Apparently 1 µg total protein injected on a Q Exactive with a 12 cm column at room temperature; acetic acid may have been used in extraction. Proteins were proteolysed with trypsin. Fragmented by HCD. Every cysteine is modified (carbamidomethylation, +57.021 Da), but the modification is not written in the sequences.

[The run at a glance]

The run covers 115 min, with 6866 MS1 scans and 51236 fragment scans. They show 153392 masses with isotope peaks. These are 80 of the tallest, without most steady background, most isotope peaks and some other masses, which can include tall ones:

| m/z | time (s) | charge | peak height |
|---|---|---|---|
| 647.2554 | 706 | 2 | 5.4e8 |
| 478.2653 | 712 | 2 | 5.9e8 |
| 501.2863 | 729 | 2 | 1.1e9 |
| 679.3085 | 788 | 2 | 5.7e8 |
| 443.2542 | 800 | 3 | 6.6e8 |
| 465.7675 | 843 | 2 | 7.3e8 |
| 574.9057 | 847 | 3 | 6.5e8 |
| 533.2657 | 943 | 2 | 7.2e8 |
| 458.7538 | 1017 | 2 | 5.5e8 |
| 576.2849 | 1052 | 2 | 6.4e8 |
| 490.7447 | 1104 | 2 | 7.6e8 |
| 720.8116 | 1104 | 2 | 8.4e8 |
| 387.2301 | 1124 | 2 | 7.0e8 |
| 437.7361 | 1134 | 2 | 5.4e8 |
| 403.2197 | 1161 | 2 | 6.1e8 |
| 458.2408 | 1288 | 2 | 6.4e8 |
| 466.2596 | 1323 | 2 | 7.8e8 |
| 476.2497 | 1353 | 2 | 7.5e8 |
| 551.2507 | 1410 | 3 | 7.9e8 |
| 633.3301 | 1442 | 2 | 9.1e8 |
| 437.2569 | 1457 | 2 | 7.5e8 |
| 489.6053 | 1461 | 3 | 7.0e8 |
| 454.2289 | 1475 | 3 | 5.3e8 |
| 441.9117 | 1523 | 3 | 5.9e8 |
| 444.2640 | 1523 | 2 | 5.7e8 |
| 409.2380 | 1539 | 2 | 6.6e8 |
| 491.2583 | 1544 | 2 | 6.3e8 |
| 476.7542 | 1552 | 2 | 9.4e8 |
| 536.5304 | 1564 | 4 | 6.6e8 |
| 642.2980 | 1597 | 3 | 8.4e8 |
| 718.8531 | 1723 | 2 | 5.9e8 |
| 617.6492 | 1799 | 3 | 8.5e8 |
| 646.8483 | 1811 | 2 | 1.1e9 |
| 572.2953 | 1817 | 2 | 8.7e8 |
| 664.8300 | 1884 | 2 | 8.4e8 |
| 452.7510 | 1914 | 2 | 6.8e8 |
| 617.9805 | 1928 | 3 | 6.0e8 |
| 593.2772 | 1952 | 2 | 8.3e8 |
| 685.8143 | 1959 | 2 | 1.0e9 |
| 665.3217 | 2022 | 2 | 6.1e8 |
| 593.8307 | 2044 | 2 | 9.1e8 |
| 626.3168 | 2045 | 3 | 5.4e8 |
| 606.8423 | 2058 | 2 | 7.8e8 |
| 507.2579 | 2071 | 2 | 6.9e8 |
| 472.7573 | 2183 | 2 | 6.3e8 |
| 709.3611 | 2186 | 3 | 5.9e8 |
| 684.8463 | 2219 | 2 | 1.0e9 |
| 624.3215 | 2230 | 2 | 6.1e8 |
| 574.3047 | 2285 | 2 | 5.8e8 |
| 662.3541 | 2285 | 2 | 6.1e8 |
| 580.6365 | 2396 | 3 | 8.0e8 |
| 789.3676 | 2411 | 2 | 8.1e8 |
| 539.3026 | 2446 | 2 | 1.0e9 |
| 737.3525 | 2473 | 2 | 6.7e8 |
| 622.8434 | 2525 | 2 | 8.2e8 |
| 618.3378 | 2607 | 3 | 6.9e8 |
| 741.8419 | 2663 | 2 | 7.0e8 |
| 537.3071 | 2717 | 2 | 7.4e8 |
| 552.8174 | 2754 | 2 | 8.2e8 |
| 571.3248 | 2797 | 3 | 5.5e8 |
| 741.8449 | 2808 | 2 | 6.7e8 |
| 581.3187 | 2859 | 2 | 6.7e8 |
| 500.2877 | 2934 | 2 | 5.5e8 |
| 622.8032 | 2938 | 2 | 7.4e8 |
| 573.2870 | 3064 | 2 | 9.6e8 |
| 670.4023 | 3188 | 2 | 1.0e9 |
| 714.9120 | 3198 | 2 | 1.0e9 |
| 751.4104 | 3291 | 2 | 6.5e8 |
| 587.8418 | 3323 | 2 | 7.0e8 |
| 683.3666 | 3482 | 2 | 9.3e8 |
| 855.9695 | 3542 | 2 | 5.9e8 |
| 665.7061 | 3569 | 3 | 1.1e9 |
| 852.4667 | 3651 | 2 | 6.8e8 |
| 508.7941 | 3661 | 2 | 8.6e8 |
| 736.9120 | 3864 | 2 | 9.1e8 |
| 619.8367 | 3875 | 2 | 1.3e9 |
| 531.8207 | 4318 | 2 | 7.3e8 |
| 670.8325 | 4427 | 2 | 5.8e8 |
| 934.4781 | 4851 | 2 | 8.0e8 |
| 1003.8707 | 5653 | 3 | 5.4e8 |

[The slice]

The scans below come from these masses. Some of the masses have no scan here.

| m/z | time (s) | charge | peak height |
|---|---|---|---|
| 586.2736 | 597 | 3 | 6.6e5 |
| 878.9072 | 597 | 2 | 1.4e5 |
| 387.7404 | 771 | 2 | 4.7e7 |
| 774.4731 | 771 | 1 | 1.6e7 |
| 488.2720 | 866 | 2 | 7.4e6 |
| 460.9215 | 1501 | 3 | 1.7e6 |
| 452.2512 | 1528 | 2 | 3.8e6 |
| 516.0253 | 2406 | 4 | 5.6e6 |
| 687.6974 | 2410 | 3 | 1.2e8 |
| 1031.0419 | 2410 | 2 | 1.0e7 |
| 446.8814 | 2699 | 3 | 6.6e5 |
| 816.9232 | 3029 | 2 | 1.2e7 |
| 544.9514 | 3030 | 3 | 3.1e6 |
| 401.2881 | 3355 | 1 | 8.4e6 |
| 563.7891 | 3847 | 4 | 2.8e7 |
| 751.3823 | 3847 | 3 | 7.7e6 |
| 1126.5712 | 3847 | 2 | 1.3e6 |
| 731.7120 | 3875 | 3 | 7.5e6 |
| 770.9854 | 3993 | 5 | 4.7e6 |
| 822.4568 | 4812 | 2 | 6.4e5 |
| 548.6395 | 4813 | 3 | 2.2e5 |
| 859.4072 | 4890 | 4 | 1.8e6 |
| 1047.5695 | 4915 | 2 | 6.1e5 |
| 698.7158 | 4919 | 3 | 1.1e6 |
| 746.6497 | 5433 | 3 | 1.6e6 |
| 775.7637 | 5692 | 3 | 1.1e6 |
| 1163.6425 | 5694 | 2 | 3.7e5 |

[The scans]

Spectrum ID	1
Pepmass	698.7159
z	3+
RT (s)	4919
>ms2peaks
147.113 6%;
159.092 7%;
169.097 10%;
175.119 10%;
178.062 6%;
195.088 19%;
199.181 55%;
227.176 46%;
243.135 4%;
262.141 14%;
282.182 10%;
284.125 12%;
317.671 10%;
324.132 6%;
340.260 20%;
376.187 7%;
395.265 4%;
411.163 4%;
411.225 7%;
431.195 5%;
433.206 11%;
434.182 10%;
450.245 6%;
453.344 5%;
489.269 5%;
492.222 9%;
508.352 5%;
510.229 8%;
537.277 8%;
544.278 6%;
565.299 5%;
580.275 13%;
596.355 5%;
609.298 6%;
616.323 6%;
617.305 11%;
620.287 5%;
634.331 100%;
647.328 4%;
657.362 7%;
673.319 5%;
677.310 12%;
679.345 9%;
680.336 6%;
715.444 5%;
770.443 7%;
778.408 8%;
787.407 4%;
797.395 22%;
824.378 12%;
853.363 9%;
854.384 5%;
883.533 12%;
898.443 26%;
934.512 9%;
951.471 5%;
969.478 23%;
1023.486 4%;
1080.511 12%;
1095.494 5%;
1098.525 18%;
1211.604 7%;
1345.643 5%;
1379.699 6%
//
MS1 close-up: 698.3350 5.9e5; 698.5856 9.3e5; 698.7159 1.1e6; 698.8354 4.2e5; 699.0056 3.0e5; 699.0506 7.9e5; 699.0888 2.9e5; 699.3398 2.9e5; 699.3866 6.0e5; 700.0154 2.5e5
Proposed peptides:
1. LILIFDPAIEATYPSFQR (confidence 0.99)
Labelled peaks: int. PA 169.097, y1 175.119, a2 199.181, b2 227.176, int. IE 243.135, int. PAI 282.182, int. DPA 284.125, y5(2+) 317.671, b3 340.260, int. IFD 376.187, int. PAIE 411.225, int. FDPA 431.195, int. ATYP 433.206, y3 450.245, b4 453.344, int. LIFD 489.269, y4 537.277, y5-H2O 616.323, y5-NH3 617.305, y5 634.331, b6 715.444, y6 797.395, b8 883.533, y7 898.443, y8-H2O 951.471, y8 969.478, y9-H2O 1080.511, y9 1098.525, y10 1211.604, y12 1379.699
Probable co-eluting peptide: GHESVVEDVAWHVLHDGVFGSVGDDK [z=4] - y1 147.113, b2 195.088, y2 262.141, b3 324.132, b4 411.163, b5 510.229, b6 609.298, y6 620.287, y7 677.310, y8 824.378, y11 1095.494, y13 1345.643

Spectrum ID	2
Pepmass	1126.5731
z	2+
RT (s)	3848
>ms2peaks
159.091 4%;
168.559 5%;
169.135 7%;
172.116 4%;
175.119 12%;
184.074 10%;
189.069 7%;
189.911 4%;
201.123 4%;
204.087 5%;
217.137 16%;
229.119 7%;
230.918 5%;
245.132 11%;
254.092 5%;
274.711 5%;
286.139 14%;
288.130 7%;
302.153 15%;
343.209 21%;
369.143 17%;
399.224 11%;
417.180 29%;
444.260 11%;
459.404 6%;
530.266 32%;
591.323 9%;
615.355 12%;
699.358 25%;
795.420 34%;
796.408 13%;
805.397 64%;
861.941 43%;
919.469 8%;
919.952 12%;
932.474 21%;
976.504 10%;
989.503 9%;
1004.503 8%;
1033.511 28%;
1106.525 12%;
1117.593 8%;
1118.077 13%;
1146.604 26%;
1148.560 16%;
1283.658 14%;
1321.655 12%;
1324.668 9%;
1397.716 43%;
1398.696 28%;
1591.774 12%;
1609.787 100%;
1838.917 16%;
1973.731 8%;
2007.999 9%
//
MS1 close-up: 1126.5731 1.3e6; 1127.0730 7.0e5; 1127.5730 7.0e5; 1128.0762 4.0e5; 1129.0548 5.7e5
Proposed peptides:
1. IMGLDLPDGGHLTHGFFTPAR (confidence 0.99)
Labelled peaks: y1 175.119, int. MG 189.069, int. LD-CO 201.123, a2 217.137, int. LD 229.119, b2 245.132, int. GLD 286.139, b3 302.153, y3 343.209, int. GLDL 399.224, int. MGLD 417.180, y4 444.260, b5 530.266, y5 591.323, y13(2+) 699.358, y7 795.420, y15(2+) 805.397, y16(2+) 861.941, y8 932.474, y19(2+) 1004.503, y9 1033.511, b11 1106.525, y10 1146.604, y11 1283.658, y13 1397.716, y15-H2O 1591.774, y15 1609.787, y19 2007.999

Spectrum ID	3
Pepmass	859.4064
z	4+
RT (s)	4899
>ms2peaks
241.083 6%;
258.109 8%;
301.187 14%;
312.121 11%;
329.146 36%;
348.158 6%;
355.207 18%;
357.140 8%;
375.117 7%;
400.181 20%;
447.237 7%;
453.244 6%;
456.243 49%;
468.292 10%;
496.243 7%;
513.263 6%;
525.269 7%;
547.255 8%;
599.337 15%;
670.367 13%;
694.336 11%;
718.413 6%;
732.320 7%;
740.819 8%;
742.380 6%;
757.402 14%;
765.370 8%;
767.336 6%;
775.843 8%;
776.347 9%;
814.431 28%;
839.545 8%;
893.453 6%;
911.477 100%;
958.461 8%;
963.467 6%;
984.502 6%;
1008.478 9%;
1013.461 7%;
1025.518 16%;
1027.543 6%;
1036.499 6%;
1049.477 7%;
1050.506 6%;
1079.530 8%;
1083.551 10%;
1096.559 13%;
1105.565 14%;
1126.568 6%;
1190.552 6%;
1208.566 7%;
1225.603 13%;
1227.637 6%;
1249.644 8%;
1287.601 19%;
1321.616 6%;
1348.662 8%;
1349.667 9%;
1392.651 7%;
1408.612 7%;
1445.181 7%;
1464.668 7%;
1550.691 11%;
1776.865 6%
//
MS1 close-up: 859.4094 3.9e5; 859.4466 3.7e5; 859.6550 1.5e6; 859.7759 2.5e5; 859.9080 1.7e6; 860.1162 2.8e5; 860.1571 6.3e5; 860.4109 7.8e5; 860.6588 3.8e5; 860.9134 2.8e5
Proposed peptides: unidentified

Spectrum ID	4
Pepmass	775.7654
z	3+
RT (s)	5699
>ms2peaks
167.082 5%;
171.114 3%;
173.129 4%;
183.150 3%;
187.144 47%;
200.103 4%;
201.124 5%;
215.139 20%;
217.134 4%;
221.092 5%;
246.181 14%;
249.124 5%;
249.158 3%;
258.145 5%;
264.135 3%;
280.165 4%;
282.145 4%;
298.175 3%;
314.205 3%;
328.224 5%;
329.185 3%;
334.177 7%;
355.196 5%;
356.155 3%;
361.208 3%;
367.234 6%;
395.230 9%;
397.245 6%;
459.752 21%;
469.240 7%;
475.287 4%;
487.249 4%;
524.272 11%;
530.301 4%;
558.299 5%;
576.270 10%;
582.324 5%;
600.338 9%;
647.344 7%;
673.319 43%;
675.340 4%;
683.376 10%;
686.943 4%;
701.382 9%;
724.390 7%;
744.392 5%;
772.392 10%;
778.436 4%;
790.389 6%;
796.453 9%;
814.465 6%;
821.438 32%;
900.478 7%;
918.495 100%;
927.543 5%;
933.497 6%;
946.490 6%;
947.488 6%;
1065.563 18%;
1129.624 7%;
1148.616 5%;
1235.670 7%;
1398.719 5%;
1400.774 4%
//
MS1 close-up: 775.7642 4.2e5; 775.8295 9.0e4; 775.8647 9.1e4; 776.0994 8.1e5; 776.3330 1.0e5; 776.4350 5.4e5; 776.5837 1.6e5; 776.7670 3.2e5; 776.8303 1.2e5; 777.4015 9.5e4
Proposed peptides:
1. TIISAQSLLYGLFPPSLYDVK (confidence 0.99)
Labelled peaks: int. GL 171.114, int. IS-CO 173.129, a2 187.144, int. AQ 200.103, int. IS 201.124, b2 215.139, int. YG 221.092, y2 246.181, int. PPS-H2O 264.135, int. PSL-H2O 280.165, int. PPS 282.145, int. PSL 298.175, int. IIS 314.205, b3 328.224, int. LYG 334.177, y3 361.208, int. PPSL 395.230, b4-H2O 397.245, y8(2+) 459.752, y4 524.272, int. PSLYD 576.270, int. PPSLYD 673.319, int. PSLYDV 675.340, b7-H2O 683.376, b7 701.382, y6 724.390, b8-H2O 796.453, b8 814.465, y7 821.438, y8-H2O 900.478, y8 918.495, b9 927.543, y9 1065.563, b11-H2O 1129.624, y11 1235.670, y12 1398.719

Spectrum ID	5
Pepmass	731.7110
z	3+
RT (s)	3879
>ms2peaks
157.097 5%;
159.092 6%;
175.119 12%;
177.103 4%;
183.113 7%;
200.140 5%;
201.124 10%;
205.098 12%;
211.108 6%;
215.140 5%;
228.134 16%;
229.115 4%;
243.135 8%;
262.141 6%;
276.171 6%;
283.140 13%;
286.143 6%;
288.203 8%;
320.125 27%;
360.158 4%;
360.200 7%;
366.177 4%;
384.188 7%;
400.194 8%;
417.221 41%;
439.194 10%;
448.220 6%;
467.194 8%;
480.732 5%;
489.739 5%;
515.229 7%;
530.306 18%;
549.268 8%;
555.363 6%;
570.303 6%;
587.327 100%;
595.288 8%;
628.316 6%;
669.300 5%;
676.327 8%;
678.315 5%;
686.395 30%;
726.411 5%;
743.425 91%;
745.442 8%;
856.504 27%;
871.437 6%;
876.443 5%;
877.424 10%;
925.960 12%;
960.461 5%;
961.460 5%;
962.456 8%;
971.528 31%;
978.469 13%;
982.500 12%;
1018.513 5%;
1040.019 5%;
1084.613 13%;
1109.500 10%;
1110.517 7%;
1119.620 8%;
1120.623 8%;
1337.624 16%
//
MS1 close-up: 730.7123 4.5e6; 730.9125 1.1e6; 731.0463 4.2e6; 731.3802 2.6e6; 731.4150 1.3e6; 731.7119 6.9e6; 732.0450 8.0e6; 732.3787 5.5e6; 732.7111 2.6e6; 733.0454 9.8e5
Proposed peptides:
1. FGDFKPGQTMLDIGVGIGGGAR (confidence 0.99)
Labelled peaks: int. GV 157.097, y1 175.119, a2 177.103, b2 205.098, int. FK 276.171, int. PGQ 283.140, int. DIG 286.143, b3 320.125, int. MLD 360.158, y4 360.200, b7-H2O(2+) 366.177, int. PGQT 384.188, y5-NH3 400.194, y5 417.221, b4 467.194, b9-H2O(2+) 480.732, b9(2+) 489.739, int. PGQTM 515.229, y6 530.306, y7-NH3 570.303, y7 587.327, b5 595.288, int. PGQTML 628.316, y8 686.395, y10 856.504, b8 877.424, b9-H2O 960.461, b9-H2O+i 961.460, y11 971.528, b9 978.469, y12 1084.613, b10 1109.500, b12 1337.624
Probable co-eluting peptide: LNLSTRPEGFLGNIETWDK [z=3] - b2 228.134, y2 262.141, y3 448.220, y4 549.268, y5 678.315, y8 962.456

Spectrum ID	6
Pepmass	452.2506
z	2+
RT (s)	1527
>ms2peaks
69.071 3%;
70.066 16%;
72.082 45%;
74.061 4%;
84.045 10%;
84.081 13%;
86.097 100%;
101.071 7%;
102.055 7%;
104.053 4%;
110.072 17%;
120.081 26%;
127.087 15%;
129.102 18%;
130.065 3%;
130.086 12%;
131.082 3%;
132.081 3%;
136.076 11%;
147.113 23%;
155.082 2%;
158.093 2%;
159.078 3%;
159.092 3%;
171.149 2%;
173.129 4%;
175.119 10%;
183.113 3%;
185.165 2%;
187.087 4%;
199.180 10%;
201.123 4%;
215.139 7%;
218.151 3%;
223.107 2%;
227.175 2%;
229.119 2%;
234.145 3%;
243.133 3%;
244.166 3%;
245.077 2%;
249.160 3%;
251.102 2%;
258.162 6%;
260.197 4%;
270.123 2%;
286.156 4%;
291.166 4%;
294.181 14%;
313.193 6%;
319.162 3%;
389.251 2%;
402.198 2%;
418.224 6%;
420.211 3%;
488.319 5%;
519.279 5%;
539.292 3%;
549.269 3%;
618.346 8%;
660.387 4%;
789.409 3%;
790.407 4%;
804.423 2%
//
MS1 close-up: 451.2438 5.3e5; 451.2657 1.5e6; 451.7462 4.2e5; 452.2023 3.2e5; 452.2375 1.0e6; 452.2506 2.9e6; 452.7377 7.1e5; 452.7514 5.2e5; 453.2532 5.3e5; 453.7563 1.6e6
Proposed peptides:
1. LLQMPSSK (confidence 0.90)
Labelled peaks: immonium P 70.066, immonium Q-NH3 84.045, immonium K-NH3 84.081, immonium L/I 86.097, immonium Q 101.071, immonium M 104.053, y1-H2O 129.102, y1-NH3 130.086, y1 147.113, a2 199.180, b2 227.175, y2 234.145, y4 418.224, y5 549.269, y7 790.407

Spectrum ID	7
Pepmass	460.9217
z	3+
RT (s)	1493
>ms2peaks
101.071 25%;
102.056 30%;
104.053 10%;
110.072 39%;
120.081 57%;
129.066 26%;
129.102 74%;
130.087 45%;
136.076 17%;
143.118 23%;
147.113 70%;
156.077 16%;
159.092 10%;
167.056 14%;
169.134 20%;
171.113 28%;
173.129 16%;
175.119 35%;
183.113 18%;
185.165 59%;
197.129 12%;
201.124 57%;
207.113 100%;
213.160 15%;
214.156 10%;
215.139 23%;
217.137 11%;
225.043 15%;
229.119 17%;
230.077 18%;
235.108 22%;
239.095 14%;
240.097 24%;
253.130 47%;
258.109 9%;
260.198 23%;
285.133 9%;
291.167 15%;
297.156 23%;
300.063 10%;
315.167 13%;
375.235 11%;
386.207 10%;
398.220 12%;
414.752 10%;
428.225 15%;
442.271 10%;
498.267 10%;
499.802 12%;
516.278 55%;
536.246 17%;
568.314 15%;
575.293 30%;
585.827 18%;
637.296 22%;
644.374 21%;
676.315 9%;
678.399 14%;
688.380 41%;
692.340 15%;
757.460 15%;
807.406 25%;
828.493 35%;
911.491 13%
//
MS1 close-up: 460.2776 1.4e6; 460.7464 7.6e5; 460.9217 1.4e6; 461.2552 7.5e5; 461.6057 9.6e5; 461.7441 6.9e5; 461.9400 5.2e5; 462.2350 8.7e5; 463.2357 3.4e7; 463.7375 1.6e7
Proposed peptides:
1. VEQIGNHETLLK (confidence 0.90)
Labelled peaks: immonium Q 101.071, immonium E 102.056, immonium H 110.072, y1-H2O 129.102, y1-NH3 130.087, y1 147.113, a2 201.124, b2 229.119, y2 260.198, y10-NH3(2+) 568.314, y8 911.491

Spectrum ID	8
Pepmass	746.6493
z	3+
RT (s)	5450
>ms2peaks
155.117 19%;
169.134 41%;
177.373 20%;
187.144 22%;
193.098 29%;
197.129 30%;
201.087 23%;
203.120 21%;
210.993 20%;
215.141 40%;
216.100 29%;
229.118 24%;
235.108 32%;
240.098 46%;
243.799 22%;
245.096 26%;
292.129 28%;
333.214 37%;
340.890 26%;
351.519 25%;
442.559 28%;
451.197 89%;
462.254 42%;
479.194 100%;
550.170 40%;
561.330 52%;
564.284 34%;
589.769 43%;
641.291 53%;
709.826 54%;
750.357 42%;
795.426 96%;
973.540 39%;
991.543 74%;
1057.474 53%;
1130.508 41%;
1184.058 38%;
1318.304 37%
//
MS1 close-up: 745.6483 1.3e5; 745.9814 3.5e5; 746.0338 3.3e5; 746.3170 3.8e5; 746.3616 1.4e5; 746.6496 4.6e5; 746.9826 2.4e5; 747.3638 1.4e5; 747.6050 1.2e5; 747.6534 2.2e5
Proposed peptides: no peptide assigned

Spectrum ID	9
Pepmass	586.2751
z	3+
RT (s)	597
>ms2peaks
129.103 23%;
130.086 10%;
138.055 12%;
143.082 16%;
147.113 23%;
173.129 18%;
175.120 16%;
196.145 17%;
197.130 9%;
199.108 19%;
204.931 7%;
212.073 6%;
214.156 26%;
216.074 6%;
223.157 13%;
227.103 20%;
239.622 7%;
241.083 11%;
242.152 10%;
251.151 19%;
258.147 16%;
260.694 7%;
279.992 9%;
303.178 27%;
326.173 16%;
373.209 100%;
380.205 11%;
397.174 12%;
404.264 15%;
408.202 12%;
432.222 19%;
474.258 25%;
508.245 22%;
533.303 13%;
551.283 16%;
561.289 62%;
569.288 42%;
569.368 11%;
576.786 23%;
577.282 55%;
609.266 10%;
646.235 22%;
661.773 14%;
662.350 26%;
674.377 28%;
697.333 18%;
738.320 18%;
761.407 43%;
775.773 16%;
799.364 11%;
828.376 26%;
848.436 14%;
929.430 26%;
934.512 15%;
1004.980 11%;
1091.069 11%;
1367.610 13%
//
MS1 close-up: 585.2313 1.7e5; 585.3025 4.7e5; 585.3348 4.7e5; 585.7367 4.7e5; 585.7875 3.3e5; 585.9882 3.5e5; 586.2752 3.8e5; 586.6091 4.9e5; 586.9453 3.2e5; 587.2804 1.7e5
Proposed peptides:
1. AAGAHSNENGSSISTPEK (confidence 0.99)
Labelled peaks: y1-H2O 129.103, y1-NH3 130.086, b2 143.082, y1 147.113, y2-H2O 258.147, y3 373.209, a5 380.205, b5 408.202, y4 474.258, y5 561.289, b7 609.266, y6 674.377, b8 738.320, y7 761.407, y16-NH3(2+) 799.364, y8 848.436

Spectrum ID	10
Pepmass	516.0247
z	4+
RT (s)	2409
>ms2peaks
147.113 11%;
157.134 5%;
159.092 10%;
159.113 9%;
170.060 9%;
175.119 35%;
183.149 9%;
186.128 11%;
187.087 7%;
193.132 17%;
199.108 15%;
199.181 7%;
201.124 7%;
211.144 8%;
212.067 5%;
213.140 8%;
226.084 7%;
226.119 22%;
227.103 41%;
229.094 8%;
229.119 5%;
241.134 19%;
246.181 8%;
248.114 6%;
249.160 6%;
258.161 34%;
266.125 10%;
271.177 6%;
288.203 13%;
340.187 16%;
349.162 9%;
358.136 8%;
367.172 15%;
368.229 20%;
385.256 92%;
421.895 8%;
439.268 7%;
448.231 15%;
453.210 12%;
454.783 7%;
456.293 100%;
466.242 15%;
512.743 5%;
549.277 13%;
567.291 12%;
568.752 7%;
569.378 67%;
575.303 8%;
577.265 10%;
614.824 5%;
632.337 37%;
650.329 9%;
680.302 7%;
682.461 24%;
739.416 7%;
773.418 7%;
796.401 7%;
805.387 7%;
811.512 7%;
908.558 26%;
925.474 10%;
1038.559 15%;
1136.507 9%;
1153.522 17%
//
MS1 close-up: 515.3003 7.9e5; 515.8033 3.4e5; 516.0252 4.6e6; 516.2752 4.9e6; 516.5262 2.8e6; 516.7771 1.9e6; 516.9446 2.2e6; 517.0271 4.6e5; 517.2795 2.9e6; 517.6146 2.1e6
Proposed peptides:
1. GAHTVTTQNNEPELLAPLR (confidence 0.99)
Labelled peaks: y1 175.119, int. PL-CO 183.149, y3(2+) 193.132, int. EP-CO 199.108, int. TV 201.124, int. PL 211.144, int. EP 227.103, int. NN 229.094, b3-H2O 248.114, b3 266.125, y2-NH3 271.177, y2 288.203, int. PEL 340.187, b4-H2O 349.162, int. NNE 358.136, b4 367.172, y3-NH3 368.229, y3 385.256, y4-NH3 439.268, b5-H2O 448.231, y8(2+) 454.783, y4 456.293, b5 466.242, b10(2+) 512.743, b6-H2O 549.277, b6 567.291, b11-NH3(2+) 568.752, y5 569.378, b11(2+) 577.265, b7-H2O 650.329, y6 682.461, b8 796.401, y7 811.512, y8 908.558, b11-NH3 1136.507, b11 1153.522

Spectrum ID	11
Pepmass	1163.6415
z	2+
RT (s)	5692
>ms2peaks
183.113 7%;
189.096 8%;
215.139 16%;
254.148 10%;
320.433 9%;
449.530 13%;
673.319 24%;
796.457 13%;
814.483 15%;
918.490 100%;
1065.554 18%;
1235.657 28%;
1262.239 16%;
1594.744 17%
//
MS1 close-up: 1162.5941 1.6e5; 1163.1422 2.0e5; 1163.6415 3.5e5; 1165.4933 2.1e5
Proposed peptides:
1. TIISAQSLLYGLFPPSLYDVK at M+1 (confidence 0.90)
Labelled peaks: b2 215.139, int. PPSLYD 673.319, b8-H2O 796.457, b8 814.483, y8 918.490, y9 1065.554, y11 1235.657

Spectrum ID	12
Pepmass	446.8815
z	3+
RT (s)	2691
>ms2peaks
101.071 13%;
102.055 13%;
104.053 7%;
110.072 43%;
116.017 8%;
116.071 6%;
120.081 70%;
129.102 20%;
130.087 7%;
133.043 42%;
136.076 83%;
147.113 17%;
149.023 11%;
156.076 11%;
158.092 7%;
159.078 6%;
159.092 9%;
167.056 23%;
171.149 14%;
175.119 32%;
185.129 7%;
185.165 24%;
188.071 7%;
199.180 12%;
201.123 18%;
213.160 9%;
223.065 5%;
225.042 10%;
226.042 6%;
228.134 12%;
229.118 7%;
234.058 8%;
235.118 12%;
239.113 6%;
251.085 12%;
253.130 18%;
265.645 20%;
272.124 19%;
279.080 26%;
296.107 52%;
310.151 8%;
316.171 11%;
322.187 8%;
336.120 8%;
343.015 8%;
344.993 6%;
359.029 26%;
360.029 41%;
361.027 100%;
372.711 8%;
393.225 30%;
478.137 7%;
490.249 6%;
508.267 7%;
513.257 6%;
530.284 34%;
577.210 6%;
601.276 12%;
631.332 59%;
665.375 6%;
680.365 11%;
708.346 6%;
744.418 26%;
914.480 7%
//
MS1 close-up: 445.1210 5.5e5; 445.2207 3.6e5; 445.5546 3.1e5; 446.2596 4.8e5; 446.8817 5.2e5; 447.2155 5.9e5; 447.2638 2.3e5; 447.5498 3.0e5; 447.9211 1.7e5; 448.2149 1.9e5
Proposed peptides:
1. CYGDVLTHAFR (confidence 0.99)
Labelled peaks: immonium H 110.072, immonium F 120.081, a1 133.043, immonium Y 136.076, y1-NH3 158.092, y1 175.119, int. VL-CO 185.165, int. VL 213.160, int. TH 239.113, y4(2+) 265.645, int. GDV 272.124, a2 296.107, int. THA 310.151, y5(2+) 316.171, y2 322.187, int. YGD 336.120, y6(2+) 372.711, y3 393.225, b4-H2O 478.137, y9(2+) 508.267, y4-NH3 513.257, y4 530.284, b5-H2O 577.210, y5 631.332, y6 744.418

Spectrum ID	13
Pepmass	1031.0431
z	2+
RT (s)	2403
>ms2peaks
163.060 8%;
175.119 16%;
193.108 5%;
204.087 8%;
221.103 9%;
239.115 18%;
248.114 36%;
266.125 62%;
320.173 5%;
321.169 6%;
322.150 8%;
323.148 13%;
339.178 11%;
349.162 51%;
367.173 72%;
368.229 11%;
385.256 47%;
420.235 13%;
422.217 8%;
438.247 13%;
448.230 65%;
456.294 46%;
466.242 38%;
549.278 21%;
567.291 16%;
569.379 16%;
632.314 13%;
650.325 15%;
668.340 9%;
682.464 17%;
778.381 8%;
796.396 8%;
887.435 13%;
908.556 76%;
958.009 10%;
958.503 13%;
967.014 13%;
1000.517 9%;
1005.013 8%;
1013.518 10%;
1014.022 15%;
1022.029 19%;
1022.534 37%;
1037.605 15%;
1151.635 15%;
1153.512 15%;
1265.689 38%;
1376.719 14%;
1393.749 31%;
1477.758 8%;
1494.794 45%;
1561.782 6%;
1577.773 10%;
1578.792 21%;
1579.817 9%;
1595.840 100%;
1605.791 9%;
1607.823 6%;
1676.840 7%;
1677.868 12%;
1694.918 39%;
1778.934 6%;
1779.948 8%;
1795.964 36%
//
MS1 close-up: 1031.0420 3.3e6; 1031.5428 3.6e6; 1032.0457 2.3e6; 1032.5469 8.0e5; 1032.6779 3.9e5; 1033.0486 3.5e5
Same neutral mass as scan 10, in a different charge state and at about the same time. Shared peaks include that scan's b8, b11, y1, y3, y4, y5, y6 and y8.
Proposed peptides:
1. GAHTVTTQNNEPELLAPLR (confidence 0.99)
Labelled peaks: y1 175.119, int. HT-H2O 221.103, int. HT 239.115, b3-H2O 248.114, b3 266.125, a4 339.178, b4-H2O 349.162, b4 367.173, y3-NH3 368.229, y3 385.256, a5 438.247, b5-H2O 448.230, y4 456.294, b5 466.242, b6-H2O 549.278, b6 567.291, y5 569.379, b7-H2O 650.325, b7 668.340, y6 682.464, b8-H2O 778.381, b8 796.396, b17(2+) 887.435, y8 908.556, y17-H2O(2+) 958.009, y17-NH3(2+) 958.503, y17(2+) 967.014, p-H2O(2+) 1022.029, p-NH3(2+) 1022.534, y9 1037.605, y10 1151.635, b11 1153.512, y11 1265.689, y12-NH3 1376.719, y12 1393.749, y13-NH3 1477.758, y13 1494.794, y14 1595.840, b15 1605.791, b16 1676.840, y15-NH3 1677.868, y15 1694.918, y16-NH3 1778.934, y16-NH3+i 1779.948, y16 1795.964

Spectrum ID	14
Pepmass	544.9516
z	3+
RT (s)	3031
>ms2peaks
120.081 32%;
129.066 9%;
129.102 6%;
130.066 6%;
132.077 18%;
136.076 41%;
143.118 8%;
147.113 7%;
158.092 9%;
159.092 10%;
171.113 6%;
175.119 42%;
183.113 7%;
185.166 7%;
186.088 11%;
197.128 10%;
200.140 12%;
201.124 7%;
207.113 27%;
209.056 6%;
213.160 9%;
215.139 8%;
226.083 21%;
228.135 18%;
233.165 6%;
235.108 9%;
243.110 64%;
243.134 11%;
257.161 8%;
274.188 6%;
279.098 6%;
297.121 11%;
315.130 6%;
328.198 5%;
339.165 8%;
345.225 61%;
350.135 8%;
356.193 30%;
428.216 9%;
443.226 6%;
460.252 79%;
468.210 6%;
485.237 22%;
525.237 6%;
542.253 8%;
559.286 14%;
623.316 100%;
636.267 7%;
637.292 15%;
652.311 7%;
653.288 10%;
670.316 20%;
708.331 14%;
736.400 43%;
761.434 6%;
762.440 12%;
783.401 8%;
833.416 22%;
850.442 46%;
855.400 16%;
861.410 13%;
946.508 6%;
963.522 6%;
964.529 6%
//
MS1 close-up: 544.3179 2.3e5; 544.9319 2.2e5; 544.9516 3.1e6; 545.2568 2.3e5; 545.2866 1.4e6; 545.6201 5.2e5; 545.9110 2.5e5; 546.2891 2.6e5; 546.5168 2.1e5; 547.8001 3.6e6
Proposed peptides:
1. NQLEGQINLYDAVR (confidence 0.99)
Labelled peaks: immonium Y 136.076, int. AV-CO 143.118, y1-NH3 158.092, int. AV 171.113, y1 175.119, int. GQ 186.088, int. IN-CO 200.140, int. LE-CO 215.139, b2-NH3 226.083, int. IN 228.135, b2 243.110, int. LE 243.134, y2-NH3 257.161, y2 274.188, int. YD 279.098, int. EGQ-H2O 297.121, int. EGQ 315.130, a3 328.198, b3-NH3 339.165, y3 345.225, int. YDA 350.135, b3 356.193, int. QLEG 428.216, y4-NH3 443.226, y4 460.252, b4-NH3 468.210, b4 485.237, b5-NH3 525.237, b5 542.253, y5 623.316, b6-H2O 652.311, b6-NH3 653.288, b6 670.316, y6 736.400, b7 783.401, y7-NH3 833.416, y7 850.442, y8-NH3 946.508, y8 963.522, y8+i 964.529

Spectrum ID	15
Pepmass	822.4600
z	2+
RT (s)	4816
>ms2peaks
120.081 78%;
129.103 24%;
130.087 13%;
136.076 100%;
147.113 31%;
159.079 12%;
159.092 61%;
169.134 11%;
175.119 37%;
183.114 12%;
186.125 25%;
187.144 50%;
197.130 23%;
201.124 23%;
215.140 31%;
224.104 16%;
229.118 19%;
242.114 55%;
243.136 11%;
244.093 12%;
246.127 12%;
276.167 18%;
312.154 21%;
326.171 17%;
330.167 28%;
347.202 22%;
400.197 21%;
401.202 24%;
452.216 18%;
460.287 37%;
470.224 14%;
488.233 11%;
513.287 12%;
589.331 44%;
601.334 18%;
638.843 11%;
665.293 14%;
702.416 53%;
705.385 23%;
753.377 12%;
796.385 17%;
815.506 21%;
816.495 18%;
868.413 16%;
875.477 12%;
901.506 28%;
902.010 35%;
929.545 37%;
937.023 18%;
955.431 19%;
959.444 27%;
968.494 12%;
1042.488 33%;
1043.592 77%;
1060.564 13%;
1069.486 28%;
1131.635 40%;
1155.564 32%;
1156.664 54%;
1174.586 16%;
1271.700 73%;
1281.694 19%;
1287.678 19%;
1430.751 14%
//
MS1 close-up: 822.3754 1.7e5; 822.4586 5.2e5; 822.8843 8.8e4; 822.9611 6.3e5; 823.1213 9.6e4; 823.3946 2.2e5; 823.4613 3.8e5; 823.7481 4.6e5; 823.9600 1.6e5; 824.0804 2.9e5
Proposed peptides:
1. ASTLDLNNLLELATR (confidence 0.90)
Labelled peaks: b2 159.079, y1 175.119, b3-H2O 242.114, y2 276.167, int. TLD-H2O 312.154, int. TLD 330.167, y3 347.202, y4 460.287, b5-H2O 470.224, b5 488.233, y9-H2O(2+) 513.287, y5 589.331, y6 702.416, y7 815.506, y8 929.545, y9 1043.592, y10 1156.664, y11 1271.700
Probable co-eluting peptide: SDELTHLYTLILNSDNTYEVK [z=3] - y1 147.113, y6 753.377, b7 796.385, y7 868.413, b8 959.444, y9 1069.486

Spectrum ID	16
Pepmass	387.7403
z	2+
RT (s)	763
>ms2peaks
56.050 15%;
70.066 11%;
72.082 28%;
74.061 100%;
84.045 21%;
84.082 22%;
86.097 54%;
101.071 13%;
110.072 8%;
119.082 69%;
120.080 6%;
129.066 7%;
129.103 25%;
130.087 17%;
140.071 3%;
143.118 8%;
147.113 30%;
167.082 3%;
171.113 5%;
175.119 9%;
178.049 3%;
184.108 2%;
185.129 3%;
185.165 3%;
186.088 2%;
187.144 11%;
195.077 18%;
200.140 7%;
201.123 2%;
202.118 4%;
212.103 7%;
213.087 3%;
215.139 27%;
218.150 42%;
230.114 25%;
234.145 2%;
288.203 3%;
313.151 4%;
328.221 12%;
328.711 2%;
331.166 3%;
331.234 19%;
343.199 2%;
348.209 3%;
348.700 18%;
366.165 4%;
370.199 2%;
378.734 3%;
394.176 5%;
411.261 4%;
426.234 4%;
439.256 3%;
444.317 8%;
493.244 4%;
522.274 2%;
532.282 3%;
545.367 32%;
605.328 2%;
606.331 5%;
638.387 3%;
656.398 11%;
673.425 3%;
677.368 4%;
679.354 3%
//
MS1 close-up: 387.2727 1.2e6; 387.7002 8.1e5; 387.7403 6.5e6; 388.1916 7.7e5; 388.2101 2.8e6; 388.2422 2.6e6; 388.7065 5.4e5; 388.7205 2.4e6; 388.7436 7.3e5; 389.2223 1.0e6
Proposed peptides:
1. TQTLIAK (confidence 0.99)
Labelled peaks: a1 74.061, immonium Q-NH3 84.045, immonium K-NH3 84.082, immonium L/I 86.097, immonium Q 101.071, y1-H2O 129.103, y1-NH3 130.087, y1 147.113, int. IA 185.129, int. TL-CO 187.144, y2-H2O 200.140, y2-NH3 201.123, a2 202.118, b2-H2O 212.103, b2-NH3 213.087, int. TL 215.139, y2 218.150, b2 230.114, b3-H2O 313.151, int. TLI 328.221, y3 331.234, int. QTL 343.199, p-H2O(2+) 378.734, b4-H2O 426.234, y4 444.317, y5 545.367, y6-NH3 656.398, y6 673.425

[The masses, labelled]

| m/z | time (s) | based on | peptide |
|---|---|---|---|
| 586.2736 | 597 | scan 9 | AAGAHSNENGSSISTPEK |
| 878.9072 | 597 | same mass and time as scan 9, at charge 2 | AAGAHSNENGSSISTPEK |
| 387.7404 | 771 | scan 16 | TQTLIAK |
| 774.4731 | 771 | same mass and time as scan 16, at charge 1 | TQTLIAK |
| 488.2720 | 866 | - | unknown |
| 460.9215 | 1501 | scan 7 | VEQIGNHETLLK |
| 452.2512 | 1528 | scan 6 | LLQMPSSK |
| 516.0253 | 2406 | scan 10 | GAHTVTTQNNEPELLAPLR |
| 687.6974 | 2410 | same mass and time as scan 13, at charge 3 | GAHTVTTQNNEPELLAPLR |
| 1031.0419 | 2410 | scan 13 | GAHTVTTQNNEPELLAPLR |
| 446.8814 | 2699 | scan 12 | CYGDVLTHAFR |
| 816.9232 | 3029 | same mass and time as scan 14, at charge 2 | NQLEGQINLYDAVR |
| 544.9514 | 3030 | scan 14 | NQLEGQINLYDAVR |
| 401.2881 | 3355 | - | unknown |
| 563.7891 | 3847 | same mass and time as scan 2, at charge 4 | IMGLDLPDGGHLTHGFFTPAR |
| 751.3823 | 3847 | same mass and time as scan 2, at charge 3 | IMGLDLPDGGHLTHGFFTPAR |
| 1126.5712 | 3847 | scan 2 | IMGLDLPDGGHLTHGFFTPAR |
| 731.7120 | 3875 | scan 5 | FGDFKPGQTMLDIGVGIGGGAR |
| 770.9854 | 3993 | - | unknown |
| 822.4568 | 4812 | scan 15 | ASTLDLNNLLELATR |
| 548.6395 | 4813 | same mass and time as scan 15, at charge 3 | ASTLDLNNLLELATR |
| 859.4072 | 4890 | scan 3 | unknown |
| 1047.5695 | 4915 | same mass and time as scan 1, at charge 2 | LILIFDPAIEATYPSFQR |
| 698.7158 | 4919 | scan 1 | LILIFDPAIEATYPSFQR |
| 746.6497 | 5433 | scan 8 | unknown |
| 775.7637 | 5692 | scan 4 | TIISAQSLLYGLFPPSLYDVK |
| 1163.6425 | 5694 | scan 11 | TIISAQSLLYGLFPPSLYDVK at M+1 |